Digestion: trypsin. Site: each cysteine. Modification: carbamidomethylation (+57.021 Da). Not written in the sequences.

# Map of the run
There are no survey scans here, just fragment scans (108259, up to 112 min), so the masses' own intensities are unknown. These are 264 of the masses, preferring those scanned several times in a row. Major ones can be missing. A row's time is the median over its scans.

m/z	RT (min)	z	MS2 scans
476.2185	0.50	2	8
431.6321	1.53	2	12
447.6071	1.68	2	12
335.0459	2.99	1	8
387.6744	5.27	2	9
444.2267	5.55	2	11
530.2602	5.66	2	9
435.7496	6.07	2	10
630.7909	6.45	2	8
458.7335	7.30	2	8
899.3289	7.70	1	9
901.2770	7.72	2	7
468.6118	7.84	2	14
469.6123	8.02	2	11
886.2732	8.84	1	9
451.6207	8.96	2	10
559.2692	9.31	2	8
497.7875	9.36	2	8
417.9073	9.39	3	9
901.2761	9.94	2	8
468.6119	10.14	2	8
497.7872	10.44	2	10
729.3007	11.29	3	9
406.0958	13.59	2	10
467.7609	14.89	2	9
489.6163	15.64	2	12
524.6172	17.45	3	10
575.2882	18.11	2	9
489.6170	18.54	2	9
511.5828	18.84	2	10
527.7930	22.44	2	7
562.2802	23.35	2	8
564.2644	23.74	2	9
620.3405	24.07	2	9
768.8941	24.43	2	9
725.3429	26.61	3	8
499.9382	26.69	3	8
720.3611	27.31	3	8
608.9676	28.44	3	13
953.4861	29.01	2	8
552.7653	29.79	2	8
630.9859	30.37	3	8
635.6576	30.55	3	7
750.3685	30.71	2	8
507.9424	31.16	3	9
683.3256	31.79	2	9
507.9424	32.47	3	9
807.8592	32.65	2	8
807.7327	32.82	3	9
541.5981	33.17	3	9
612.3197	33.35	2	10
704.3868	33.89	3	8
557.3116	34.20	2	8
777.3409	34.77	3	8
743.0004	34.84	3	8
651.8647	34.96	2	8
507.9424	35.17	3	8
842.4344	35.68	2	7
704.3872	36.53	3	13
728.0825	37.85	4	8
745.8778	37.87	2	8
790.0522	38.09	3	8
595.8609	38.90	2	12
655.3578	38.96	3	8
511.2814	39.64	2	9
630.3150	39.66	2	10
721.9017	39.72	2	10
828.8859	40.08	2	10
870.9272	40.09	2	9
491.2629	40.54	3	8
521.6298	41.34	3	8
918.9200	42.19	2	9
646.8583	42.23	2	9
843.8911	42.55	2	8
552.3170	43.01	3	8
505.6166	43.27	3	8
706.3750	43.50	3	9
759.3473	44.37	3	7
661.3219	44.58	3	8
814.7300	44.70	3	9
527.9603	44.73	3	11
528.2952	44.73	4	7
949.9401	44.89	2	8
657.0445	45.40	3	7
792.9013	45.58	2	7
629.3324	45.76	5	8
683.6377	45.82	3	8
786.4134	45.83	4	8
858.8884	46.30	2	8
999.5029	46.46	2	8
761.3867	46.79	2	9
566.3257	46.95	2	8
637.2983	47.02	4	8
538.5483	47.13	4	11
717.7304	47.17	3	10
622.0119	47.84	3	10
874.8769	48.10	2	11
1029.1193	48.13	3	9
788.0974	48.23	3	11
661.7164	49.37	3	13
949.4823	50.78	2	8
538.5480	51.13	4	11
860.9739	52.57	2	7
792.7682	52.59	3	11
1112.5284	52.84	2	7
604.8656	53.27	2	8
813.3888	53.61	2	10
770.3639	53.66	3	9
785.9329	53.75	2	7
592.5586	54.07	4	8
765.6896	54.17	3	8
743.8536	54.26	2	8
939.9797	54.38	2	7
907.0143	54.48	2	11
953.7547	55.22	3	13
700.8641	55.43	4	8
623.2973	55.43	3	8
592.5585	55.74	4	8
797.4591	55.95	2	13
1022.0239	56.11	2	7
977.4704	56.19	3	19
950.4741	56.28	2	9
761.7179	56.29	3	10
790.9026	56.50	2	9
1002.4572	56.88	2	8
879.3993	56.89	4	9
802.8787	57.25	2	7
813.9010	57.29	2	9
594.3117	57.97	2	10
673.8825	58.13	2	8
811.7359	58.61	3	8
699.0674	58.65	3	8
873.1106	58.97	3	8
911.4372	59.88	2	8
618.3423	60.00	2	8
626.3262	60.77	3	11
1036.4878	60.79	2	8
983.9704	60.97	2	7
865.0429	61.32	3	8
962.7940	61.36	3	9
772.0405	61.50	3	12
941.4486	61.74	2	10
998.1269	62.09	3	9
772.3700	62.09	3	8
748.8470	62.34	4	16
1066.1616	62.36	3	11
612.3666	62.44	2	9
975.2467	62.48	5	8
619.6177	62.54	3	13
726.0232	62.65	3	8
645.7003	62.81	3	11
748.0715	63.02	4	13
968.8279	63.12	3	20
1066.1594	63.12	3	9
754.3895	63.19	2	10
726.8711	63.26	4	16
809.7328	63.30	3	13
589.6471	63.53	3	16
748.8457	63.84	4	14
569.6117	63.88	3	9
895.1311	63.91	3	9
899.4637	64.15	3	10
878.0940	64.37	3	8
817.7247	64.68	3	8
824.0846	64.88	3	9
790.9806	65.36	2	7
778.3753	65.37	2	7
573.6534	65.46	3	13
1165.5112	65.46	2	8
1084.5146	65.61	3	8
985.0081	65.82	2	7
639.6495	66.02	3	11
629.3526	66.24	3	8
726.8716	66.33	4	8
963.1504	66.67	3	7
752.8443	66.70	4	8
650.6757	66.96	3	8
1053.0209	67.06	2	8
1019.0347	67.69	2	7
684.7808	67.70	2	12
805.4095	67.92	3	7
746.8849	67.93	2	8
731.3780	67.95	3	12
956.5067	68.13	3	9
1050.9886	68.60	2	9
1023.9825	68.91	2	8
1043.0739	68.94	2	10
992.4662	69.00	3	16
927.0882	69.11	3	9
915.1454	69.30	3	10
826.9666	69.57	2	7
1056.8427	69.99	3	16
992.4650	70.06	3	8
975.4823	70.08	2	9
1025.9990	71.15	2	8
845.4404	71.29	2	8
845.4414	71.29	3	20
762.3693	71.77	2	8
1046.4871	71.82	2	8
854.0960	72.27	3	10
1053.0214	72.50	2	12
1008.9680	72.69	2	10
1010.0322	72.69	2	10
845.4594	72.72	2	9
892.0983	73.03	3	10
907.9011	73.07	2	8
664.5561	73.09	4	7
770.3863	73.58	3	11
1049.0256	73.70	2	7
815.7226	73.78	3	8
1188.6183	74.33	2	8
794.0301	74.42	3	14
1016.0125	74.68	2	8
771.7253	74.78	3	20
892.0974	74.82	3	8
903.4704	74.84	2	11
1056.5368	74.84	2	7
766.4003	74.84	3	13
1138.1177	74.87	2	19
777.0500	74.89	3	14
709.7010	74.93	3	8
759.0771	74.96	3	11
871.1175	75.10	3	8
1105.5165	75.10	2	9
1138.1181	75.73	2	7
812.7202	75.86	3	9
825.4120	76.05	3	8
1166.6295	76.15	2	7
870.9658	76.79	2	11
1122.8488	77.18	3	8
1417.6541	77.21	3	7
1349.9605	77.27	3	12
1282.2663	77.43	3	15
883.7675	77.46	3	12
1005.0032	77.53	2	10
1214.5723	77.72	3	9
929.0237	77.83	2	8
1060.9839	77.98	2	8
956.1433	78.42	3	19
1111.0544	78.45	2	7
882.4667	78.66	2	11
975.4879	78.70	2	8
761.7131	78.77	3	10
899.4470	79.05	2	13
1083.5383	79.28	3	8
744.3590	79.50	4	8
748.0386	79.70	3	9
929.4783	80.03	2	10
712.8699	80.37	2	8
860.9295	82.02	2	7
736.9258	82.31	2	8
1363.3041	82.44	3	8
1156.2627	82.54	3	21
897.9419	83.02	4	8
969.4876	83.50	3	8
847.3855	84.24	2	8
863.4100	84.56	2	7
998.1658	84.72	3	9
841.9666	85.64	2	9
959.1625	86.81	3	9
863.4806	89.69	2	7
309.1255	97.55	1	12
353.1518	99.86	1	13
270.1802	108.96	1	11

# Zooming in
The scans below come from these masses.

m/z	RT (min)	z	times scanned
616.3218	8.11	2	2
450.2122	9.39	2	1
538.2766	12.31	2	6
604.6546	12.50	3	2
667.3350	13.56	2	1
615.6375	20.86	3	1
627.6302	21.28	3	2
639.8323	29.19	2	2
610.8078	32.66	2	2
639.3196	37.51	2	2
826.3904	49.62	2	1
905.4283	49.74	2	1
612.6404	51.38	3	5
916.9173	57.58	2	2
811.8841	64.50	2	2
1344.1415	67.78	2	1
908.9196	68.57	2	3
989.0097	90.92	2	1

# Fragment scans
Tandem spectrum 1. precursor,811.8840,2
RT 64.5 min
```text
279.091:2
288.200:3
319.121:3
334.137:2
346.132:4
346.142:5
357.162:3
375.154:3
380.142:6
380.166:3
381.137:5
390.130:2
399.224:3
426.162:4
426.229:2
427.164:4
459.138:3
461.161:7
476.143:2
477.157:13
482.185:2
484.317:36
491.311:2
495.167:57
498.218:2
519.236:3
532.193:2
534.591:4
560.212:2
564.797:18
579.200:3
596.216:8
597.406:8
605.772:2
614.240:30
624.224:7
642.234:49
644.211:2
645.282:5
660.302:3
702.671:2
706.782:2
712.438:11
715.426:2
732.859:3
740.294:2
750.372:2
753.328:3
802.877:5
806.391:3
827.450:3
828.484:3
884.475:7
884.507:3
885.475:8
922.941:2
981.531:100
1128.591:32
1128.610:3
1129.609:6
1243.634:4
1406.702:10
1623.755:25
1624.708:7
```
Sequence: SEYDFPGDDIPVIR [0.99]
Peak annotations: y2+ at 288.20, b3+ at 380.14, int. YDF at 426.16, b4-H2O+ at 477.16, y4+ at 484.32, b4+ at 495.17, int. PGDDI at 498.22, y10++ at 564.80, y5+ at 597.41, a5+ at 614.24, b5-H2O+ at 624.22, b5+ at 642.23, y6+ at 712.44, p-H2O++ at 802.88, y7+ at 827.45, y8+ at 884.48, y8+ iso1 at 885.48, y9+ at 981.53, y10+ at 1128.61, y11+ at 1243.63, y12+ at 1406.70

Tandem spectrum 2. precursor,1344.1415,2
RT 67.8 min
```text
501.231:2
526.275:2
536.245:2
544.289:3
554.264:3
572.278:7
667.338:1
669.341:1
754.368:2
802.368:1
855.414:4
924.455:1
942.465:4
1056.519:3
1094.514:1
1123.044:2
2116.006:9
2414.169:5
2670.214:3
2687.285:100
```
Sequence: SWGIGAPSSVNPGYCVSLTSSTGFQK [0.90]
Peak annotations: a6+ at 544.29, b6-H2O+ at 554.26, b6+ at 572.28, y6+ at 667.34, b7+ at 669.34, y7+ at 754.37, y8+ at 855.41, b10-H2O+ at 924.46, b10+ at 942.47, b11+ at 1056.52, y20+ at 2116.01, y24+ at 2414.17, p+ at 2687.29

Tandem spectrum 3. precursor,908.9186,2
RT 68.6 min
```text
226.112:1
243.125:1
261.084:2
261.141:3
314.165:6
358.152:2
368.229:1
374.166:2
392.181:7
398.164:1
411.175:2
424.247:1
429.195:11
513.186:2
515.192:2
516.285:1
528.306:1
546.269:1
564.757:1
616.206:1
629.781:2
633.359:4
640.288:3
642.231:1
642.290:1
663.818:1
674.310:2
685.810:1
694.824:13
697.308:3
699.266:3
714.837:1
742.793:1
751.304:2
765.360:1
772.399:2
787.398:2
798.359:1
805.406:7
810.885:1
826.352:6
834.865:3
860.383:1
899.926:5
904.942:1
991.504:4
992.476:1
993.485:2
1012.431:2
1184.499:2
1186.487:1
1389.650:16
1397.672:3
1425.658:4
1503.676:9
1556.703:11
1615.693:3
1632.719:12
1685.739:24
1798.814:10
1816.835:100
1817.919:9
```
Sequence: ALEDPNGEWGDKIMEL [0.99]
Peak annotations: y2+ at 261.14, b3+ at 314.17, y3-H2O+ at 374.17, y3+ at 392.18, int. PNGE at 398.16, b4+ at 429.20, y5+ at 633.36, b6+ at 640.29, y12-H2O++ at 685.81, y12++ at 694.82, b7+ at 697.31, y7-H2O+ at 787.40, a8+ at 798.36, y7+ at 805.41, b8+ at 826.35, b15-NH3++ at 834.87, p-H2O++ at 899.93, y8+ at 991.50, b9+ at 1012.43, b11+ at 1184.50, b13+ at 1425.66, y13+ at 1503.68, b14+ at 1556.70, y14-NH3+ at 1615.69, y14+ at 1632.72, b15+ at 1685.74, p+ at 1816.84

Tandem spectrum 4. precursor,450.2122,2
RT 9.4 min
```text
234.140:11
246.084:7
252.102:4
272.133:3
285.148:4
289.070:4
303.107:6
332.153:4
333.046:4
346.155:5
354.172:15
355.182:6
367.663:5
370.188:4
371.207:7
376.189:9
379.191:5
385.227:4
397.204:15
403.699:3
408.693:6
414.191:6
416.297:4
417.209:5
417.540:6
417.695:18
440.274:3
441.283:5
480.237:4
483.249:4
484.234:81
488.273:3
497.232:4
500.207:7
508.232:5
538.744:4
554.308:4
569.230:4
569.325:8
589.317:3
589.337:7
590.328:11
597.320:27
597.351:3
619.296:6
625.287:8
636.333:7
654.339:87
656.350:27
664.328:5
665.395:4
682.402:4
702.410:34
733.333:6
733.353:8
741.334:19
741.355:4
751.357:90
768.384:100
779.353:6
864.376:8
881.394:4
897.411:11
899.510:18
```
Sequence: MNGLSYSK [0.99]
Peak annotations: y2+ at 234.14, b2+ at 246.08, b3+ at 303.11, y3-H2O+ at 379.19, y3+ at 397.20, y4+ at 484.23, y5+ at 597.32, y6-H2O+ at 636.33, y6+ at 654.34, y7-NH3+ at 751.36, y7+ at 768.38

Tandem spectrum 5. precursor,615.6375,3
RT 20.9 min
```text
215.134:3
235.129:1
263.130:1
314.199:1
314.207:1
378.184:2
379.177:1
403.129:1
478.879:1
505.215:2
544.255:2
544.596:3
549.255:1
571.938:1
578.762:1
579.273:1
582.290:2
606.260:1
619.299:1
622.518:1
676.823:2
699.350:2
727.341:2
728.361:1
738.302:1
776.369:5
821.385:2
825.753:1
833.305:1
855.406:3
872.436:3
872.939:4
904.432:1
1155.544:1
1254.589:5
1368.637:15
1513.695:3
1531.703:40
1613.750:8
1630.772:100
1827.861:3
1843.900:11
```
Sequence: TIVYNVNHQGLTNEDK [0.99]
Peak annotations: b2+ at 215.13, b3+ at 314.21, y4+ at 505.22, y5+ at 606.26, y11-NH3++ at 619.30, y7+ at 776.37, y15++ at 872.44, y15++ iso1 at 872.94, y8+ at 904.43, y10+ at 1155.54, y11+ at 1254.59, y12+ at 1368.64, y13-H2O+ at 1513.70, y13+ at 1531.70, y14-NH3+ at 1613.75, y14+ at 1630.77

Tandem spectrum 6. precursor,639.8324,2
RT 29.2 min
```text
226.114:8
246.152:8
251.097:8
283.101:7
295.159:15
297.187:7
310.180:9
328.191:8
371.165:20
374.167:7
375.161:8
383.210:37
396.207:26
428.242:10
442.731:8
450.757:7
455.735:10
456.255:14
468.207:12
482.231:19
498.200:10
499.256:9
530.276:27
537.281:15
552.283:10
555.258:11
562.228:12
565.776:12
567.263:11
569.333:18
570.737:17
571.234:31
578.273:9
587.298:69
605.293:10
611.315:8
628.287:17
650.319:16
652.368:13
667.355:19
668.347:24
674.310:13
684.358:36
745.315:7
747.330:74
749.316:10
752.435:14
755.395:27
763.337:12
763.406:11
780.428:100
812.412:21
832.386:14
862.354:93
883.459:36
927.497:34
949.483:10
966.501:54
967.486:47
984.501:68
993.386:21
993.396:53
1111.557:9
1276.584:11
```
Sequence: AKQQLDAGATYL [0.99]
Peak annotations: y2+ at 295.16, b3-H2O+ at 310.18, b3+ at 328.19, y3+ at 396.21, b4+ at 456.26, b11-NH3++ at 565.78, b5+ at 569.33, b6+ at 684.36, b7+ at 755.40, b8+ at 812.41, b9+ at 883.46, b10-H2O+ at 966.50, b10-NH3+ at 967.49, b10+ at 984.50

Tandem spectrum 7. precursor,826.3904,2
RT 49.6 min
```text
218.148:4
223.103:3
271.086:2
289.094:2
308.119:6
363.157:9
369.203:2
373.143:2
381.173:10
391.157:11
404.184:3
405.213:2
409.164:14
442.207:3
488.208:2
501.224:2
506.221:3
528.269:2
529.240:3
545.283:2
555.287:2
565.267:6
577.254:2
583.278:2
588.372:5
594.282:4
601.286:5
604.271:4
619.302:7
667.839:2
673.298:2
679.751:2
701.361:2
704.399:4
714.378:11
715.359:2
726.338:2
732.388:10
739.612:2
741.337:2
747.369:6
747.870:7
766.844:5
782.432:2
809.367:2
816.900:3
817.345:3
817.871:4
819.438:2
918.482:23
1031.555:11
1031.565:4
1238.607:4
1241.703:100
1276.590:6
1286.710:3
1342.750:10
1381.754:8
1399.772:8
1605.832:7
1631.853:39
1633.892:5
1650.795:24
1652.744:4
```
Sequence: no peptide assigned

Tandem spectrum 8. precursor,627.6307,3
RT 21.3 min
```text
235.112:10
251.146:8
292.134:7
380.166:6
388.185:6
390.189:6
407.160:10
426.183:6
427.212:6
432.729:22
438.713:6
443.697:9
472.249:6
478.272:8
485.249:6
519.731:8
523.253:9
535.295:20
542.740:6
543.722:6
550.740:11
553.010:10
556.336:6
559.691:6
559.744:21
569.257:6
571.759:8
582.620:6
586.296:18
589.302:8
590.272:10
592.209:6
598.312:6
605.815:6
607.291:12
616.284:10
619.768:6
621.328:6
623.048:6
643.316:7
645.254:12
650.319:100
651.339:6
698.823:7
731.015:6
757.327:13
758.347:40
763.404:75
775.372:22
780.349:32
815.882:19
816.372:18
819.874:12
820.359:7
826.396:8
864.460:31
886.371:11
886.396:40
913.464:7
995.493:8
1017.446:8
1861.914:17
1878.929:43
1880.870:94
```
Sequence: no peptide assigned

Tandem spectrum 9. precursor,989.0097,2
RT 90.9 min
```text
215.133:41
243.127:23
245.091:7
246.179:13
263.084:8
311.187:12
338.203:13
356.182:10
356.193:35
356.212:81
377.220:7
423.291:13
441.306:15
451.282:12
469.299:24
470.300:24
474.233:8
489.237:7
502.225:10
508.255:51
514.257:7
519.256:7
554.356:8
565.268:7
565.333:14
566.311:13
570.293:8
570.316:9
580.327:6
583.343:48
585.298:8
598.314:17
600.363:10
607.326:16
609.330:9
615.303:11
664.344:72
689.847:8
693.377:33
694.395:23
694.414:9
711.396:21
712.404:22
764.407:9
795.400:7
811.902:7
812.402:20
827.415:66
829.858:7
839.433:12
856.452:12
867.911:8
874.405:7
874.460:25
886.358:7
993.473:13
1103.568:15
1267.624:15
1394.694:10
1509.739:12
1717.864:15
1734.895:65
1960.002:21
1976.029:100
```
Sequence: EILLNQYLYYGVMMVK [0.99]
Peak annotations: y2+ at 246.18, int. MM at 263.08, b3-H2O+ at 338.20, int. LNQ at 356.19, b3+ at 356.21, y3+ at 377.22, a4+ at 441.31, b4-H2O+ at 451.28, b4+ at 469.30, y4+ at 508.26, int. LNQY at 519.26, b5-H2O+ at 565.33, b5-NH3+ at 566.31, b5+ at 583.34, y5+ at 607.33, y6+ at 664.34, b6-H2O+ at 693.38, b6+ at 711.40, y7+ at 827.42, b7-H2O+ at 856.45, b7+ at 874.46, y9+ at 1103.57, y11+ at 1394.69, y14-NH3+ at 1717.86, y14+ at 1734.90

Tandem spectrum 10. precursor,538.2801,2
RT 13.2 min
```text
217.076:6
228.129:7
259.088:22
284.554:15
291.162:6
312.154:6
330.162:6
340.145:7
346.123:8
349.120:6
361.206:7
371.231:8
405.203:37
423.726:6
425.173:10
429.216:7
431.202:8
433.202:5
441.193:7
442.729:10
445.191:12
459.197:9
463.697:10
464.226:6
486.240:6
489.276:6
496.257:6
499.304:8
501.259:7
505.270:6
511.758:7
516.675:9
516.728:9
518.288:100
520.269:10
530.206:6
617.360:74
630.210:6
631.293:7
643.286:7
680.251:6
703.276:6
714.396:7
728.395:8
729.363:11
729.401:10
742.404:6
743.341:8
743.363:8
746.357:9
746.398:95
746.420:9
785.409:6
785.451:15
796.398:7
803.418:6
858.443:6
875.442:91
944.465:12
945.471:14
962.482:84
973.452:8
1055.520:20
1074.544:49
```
Sequence: LSEEVINGSK [0.99]
Peak annotations: int. EE at 259.09, y3+ at 291.16, b3-H2O+ at 312.15, b3+ at 330.16, int. SEE at 346.12, y4+ at 405.20, y8-H2O++ at 429.22, b4-H2O+ at 441.19, int. SEEV at 445.19, b4+ at 459.20, y5-NH3+ at 501.26, y5+ at 518.29, y6+ at 617.36, y7-H2O+ at 728.40, y7-NH3+ at 729.36, y7+ at 746.40, b7+ at 785.41, y8+ at 875.44, y9-H2O+ at 944.47, y9-H2O+ iso1 at 945.47, y9+ at 962.48

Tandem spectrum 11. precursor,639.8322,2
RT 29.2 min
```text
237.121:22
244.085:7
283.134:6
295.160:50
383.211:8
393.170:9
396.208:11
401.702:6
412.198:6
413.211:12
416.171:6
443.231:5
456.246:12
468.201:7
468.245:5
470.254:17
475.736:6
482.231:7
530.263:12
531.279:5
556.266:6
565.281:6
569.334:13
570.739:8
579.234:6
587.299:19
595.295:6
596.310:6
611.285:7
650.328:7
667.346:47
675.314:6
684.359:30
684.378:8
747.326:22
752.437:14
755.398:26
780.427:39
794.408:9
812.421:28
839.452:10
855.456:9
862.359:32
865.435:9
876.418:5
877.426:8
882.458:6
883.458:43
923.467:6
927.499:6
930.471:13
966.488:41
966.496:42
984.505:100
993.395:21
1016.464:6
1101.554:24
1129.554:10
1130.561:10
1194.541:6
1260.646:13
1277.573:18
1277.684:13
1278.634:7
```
Same precursor as scan 6 and at about the same time. The peaks in common include that scan's b5+, b6+, b7+, b8+, b9+, b10+, y2+ and y3+.
Sequence: AKQQLDAGATYL [0.99]
Peak annotations: y2+ at 295.16, int. GATY at 393.17, y3+ at 396.21, b4+ at 456.25, b11-H2O++ at 565.28, b5+ at 569.33, y6+ at 595.30, b6-NH3+ at 667.35, b6+ at 684.36, b7+ at 755.40, b8-H2O+ at 794.41, b8+ at 812.42, a9+ at 855.46, b9-H2O+ at 865.44, b9+ at 883.46, b10-H2O+ at 966.50, b10+ at 984.51, b11-H2O+ at 1129.55, b11-H2O+ iso1 at 1130.56

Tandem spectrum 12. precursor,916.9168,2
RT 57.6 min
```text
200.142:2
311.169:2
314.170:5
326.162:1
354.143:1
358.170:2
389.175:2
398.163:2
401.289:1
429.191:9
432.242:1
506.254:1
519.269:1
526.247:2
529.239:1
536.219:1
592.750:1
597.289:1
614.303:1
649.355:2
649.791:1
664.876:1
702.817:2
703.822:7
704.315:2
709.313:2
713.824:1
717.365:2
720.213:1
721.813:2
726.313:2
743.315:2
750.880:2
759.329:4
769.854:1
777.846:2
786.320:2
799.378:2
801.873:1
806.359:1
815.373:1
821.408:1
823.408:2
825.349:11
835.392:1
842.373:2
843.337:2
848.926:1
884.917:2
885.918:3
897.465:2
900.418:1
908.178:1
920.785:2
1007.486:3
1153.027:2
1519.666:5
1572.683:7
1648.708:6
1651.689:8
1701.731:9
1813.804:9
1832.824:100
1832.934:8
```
Relative to scan 3, the neutral mass is about 16.00 Da heavier. Shared peaks include scan 3's b3+ and b4+. Moved by the same mass: scan 3's b14+ to 1572.68, b15+ to 1701.73, y5+ to 649.36, y7+ to 821.41, y8+ to 1007.49.
Sequence: ALEDPNGEWGDKIM[+15.9949]EL [0.99]
Peak annotations: b3+ at 314.17, int. PNGE at 398.16, b4+ at 429.19, b5+ at 526.25, y10++ at 597.29, y5+ at 649.36, y12++ at 702.82, b13-H2O++ at 704.32, b14-H2O++ at 777.85, y7+ at 821.41, b15-H2O++ at 842.37, p-CH4SO++ at 884.92, y8+ at 1007.49, y13+ at 1519.67, b14+ at 1572.68, y14+ at 1648.71, b15+ at 1701.73, p+ at 1832.82

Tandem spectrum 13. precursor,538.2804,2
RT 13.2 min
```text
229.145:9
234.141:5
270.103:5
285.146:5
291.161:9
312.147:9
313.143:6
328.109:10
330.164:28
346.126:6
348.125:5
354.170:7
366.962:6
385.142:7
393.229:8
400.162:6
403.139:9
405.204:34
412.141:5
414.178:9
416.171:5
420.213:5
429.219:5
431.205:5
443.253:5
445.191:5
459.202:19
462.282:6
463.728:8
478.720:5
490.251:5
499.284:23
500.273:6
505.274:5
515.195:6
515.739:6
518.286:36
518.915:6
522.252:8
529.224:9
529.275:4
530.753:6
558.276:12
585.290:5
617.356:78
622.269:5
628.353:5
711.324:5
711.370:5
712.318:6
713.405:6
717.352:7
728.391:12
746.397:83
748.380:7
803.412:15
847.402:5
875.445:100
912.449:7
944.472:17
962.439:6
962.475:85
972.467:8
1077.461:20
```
Same precursor as scan 10 and at about the same time. Recurring here: scan 10's b4+, y3+, y4+, y5+, y6+, y7+, y8+ and y9+.
Sequence: LSEEVINGSK [0.99]
Peak annotations: y2+ at 234.14, y3+ at 291.16, b3-H2O+ at 312.15, b3+ at 330.16, y4+ at 405.20, y8-H2O++ at 429.22, int. SEEV at 445.19, b4+ at 459.20, y5-H2O+ at 500.27, y5+ at 518.29, p-H2O++ at 529.28, b5+ at 558.28, y6+ at 617.36, y7-H2O+ at 728.39, y7+ at 746.40, y8+ at 875.45, b9-NH3+ at 912.45, y9-H2O+ at 944.47, y9+ at 962.48

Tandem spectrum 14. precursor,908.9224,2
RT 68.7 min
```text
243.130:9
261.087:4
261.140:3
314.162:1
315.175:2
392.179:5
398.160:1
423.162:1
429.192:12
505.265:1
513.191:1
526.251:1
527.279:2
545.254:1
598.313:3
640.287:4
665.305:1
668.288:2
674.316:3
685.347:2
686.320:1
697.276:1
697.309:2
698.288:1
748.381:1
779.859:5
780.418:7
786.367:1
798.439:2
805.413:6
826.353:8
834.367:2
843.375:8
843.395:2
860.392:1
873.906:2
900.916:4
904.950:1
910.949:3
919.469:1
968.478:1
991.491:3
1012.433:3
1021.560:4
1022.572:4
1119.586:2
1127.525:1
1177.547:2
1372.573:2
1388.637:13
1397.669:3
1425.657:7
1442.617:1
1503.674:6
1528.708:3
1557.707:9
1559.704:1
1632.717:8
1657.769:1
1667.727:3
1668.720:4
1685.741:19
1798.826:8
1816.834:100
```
The same precursor as scan 3 and at about the same time. The peaks in common include scan 3's b13+, b15+, y2+, y3+, y7+, y8+, y13+ and y14+.
Sequence: ALEDPNGEWGDKIMEL [0.99]
Peak annotations: y2-H2O+ at 243.13, y2+ at 261.14, y3+ at 392.18, b4+ at 429.19, y4+ at 505.27, b5+ at 526.25, b6+ at 640.29, y12-NH3++ at 686.32, b7+ at 697.31, y6+ at 748.38, y7+ at 805.41, b8+ at 826.35, b15-H2O++ at 834.37, b15++ at 843.38, y8+ at 991.49, b9+ at 1012.43, y10+ at 1177.55, y12+ at 1388.64, a13+ at 1397.67, b13+ at 1425.66, y13+ at 1503.67, y14+ at 1632.72, b15-H2O+ at 1667.73, b15-NH3+ at 1668.72, b15+ at 1685.74, p+ at 1816.83

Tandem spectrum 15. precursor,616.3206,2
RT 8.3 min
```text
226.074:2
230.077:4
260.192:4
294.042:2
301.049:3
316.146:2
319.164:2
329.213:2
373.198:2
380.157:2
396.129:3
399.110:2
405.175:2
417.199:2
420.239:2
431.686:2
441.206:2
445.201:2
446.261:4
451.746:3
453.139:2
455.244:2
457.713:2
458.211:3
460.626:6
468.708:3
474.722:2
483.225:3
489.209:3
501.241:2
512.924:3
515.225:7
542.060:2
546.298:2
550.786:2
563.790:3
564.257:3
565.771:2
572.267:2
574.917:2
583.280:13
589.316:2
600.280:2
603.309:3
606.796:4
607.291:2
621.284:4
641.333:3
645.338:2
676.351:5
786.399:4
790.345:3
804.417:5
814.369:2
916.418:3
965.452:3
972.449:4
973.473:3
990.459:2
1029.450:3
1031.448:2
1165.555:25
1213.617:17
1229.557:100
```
Sequence: KIDAQTEADIK [0.40] / something unlisted [0.60]
Peak annotations: y2+ at 260.19, a3+ at 329.21, y4+ at 446.26, y6+ at 676.35, b7+ at 786.40, y7+ at 804.42, b9+ at 972.45, y9+ at 990.46

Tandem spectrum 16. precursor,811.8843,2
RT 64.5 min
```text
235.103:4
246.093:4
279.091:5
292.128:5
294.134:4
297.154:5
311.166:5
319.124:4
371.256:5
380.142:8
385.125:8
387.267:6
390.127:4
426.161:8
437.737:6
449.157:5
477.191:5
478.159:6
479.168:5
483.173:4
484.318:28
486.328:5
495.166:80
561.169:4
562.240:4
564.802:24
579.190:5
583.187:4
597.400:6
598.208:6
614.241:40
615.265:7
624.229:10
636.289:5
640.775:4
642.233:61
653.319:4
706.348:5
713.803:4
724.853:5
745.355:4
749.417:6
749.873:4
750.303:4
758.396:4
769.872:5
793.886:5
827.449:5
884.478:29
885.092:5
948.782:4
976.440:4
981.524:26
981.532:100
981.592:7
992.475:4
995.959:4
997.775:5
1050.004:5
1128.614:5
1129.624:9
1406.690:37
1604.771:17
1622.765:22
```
The same precursor as scan 1 and at about the same time. Shared peaks include that scan's y4+, y5+, y7+, y8+, y9+, y10+, y10++ and y12+.
Sequence: SEYDFPGDDIPVIR [0.99]
Peak annotations: b3+ at 380.14, y3+ at 387.27, int. YDF at 426.16, y4+ at 484.32, b4+ at 495.17, y10++ at 564.80, y5+ at 597.40, a5+ at 614.24, b5-H2O+ at 624.23, b5+ at 642.23, y7+ at 827.45, y8+ at 884.48, y9+ at 981.53, y10+ at 1128.61, y12+ at 1406.69

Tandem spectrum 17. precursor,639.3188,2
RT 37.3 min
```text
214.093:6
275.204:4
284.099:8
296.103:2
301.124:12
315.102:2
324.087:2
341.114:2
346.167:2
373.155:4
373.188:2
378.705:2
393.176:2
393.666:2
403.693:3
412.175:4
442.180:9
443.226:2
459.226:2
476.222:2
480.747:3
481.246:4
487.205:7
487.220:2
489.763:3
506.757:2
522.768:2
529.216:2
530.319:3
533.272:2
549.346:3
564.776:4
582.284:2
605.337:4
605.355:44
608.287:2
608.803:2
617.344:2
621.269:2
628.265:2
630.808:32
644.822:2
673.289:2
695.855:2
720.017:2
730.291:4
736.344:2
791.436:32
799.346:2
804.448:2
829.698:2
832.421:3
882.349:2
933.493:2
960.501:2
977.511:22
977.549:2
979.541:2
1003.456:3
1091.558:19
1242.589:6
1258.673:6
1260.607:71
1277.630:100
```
Sequence: WNWWGSSVKK [0.99]
Peak annotations: y2+ at 275.20, b2-NH3+ at 284.10, b2+ at 301.12, y8-NH3++ at 480.75, b3+ at 487.21, y5-H2O+ at 530.32, y6+ at 605.36, p-NH3++ at 630.81, b4+ at 673.29, b5+ at 730.29, y7+ at 791.44, y8-NH3+ at 960.50, y8+ at 977.51, b8+ at 1003.46, y9+ at 1091.56, p+ at 1277.63

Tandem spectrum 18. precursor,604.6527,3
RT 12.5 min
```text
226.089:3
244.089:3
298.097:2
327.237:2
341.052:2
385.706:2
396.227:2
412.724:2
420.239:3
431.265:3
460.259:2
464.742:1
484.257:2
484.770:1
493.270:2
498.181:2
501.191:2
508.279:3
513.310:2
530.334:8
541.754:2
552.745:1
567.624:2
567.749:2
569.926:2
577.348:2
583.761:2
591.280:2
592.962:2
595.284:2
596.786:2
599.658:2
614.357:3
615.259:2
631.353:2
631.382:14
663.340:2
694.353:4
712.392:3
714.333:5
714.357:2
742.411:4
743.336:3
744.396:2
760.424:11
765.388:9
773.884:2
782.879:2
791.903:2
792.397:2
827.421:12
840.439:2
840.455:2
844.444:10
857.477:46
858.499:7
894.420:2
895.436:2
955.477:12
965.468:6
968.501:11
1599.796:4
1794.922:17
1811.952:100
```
Sequence: LVLRDDDQPETVQKR [0.99]
Peak annotations: y7-H2O++ at 420.24, y3+ at 431.27, y8++ at 493.27, y4-NH3+ at 513.31, y4+ at 530.33, y5-NH3+ at 614.36, y5+ at 631.38, b6+ at 712.39, y6-H2O+ at 742.41, y6+ at 760.42, b7+ at 827.42, y7-NH3+ at 840.46, y7+ at 857.48, b8+ at 955.48, y8-NH3+ at 968.50, y13+ at 1599.80, p+ at 1811.95

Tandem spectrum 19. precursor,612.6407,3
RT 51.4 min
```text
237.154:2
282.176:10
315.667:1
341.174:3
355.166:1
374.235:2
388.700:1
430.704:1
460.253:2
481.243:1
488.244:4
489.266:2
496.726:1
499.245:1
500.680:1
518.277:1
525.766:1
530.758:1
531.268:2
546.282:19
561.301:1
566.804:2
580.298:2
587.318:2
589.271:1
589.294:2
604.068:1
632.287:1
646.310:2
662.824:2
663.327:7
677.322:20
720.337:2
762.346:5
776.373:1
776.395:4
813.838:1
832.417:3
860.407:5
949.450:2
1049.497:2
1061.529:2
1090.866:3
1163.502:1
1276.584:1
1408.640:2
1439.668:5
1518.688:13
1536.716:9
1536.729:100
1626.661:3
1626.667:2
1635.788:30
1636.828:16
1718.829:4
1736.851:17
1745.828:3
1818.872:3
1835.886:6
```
Sequence: VTVPDKFTGDVMGDLNK [0.98]
Peak annotations: b3-H2O+ at 282.18, y3+ at 374.24, y7++ at 388.70, int. PDKF at 488.24, y4+ at 489.27, b10++ at 530.76, y5+ at 546.28, b11++ at 580.30, int. PDKFT at 589.29, int. PDKFTG at 646.31, y12++ at 662.82, y6+ at 677.32, y13++ at 720.34, y7+ at 776.40, y16-NH3++ at 860.41, y10+ at 1049.50, y13+ at 1439.67, y14-H2O+ at 1518.69, y14+ at 1536.73, y15+ at 1635.79, y16-H2O+ at 1718.83, y16+ at 1736.85

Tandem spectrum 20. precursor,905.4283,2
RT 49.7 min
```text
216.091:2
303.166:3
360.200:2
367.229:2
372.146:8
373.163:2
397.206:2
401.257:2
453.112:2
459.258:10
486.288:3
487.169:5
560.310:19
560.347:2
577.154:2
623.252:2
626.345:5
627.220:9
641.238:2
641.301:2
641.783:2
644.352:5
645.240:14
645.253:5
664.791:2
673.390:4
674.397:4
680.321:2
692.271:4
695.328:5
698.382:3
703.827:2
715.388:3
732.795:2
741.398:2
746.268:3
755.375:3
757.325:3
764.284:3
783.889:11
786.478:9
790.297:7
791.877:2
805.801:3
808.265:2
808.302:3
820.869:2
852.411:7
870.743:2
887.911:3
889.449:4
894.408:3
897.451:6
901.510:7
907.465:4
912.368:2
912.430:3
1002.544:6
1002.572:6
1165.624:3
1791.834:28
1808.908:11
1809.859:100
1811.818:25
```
Sequence: NEQDGTYTDLLTGVQR [0.99]
Peak annotations: b3+ at 372.15, y4+ at 459.26, b4+ at 487.17, y5+ at 560.31, b6+ at 645.25, y6+ at 673.39, y14++ at 783.89, y7+ at 786.48, b7-H2O+ at 790.30, b7+ at 808.30, y8+ at 901.51, y9+ at 1002.57, y10+ at 1165.62, p+ at 1809.86

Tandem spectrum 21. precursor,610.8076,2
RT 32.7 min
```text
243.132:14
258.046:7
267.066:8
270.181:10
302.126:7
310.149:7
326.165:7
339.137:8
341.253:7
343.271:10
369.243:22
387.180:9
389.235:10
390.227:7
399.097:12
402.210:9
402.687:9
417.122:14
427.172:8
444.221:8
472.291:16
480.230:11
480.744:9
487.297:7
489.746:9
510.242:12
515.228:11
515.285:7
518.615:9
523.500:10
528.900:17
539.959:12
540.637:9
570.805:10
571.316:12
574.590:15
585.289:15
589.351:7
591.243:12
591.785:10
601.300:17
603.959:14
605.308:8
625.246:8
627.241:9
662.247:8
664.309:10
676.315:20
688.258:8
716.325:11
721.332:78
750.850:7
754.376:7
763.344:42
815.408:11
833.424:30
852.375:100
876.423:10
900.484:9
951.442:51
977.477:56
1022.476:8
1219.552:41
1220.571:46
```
Sequence: VGIVMGSDSDLK [0.90]
Peak annotations: b3+ at 270.18, a4+ at 341.25, b4+ at 369.24, y6+ at 664.31, y7+ at 721.33, y8+ at 852.38, y9+ at 951.44

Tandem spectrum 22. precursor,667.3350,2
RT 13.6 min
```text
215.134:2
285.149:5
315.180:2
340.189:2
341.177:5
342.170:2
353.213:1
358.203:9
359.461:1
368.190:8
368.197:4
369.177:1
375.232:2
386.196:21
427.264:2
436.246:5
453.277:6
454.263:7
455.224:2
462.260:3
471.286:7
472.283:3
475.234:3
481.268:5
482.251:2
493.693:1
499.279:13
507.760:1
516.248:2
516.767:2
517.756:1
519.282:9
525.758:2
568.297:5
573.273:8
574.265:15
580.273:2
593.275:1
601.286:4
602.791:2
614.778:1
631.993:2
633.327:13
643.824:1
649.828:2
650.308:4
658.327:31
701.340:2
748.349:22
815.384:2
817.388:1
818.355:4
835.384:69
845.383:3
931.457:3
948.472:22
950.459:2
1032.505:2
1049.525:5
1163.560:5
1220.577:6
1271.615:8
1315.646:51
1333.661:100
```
Sequence: LGNTLSDNGSVTR [0.99]
Peak annotations: b3+ at 285.15, y3-NH3+ at 358.20, b4-H2O+ at 368.19, b4-NH3+ at 369.18, y3+ at 375.23, b4+ at 386.20, y4+ at 462.26, a5+ at 471.29, b5-H2O+ at 481.27, b5-NH3+ at 482.25, b5+ at 499.28, y10-H2O++ at 516.25, y5+ at 519.28, b6-H2O+ at 568.30, y11-H2O++ at 573.27, y6+ at 633.33, p-H2O++ at 658.33, b7+ at 701.34, y7+ at 748.35, b8+ at 815.38, y8-H2O+ at 817.39, y8-NH3+ at 818.36, y8+ at 835.38, y9-NH3+ at 931.46, y9+ at 948.47, y10-NH3+ at 1032.51, y10+ at 1049.53, y11+ at 1163.56, y12+ at 1220.58, p+ at 1333.66

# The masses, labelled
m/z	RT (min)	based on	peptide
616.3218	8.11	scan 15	KIDAQTEADIK (only a guess)
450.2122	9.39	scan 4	MNGLSYSK
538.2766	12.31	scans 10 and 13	LSEEVINGSK
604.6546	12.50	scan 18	LVLRDDDQPETVQKR
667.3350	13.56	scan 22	LGNTLSDNGSVTR
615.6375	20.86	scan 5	TIVYNVNHQGLTNEDK
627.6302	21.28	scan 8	unlabelled
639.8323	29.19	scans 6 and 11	AKQQLDAGATYL
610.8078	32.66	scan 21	VGIVMGSDSDLK
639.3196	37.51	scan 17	WNWWGSSVKK
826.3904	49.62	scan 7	unlabelled
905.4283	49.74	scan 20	NEQDGTYTDLLTGVQR
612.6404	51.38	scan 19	VTVPDKFTGDVMGDLNK
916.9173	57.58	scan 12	ALEDPNGEWGDKIM[+15.9949]EL
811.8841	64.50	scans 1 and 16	SEYDFPGDDIPVIR
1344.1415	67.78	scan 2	SWGIGAPSSVNPGYCVSLTSSTGFQK
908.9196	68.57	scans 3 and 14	ALEDPNGEWGDKIMEL
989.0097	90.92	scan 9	EILLNQYLYYGVMMVK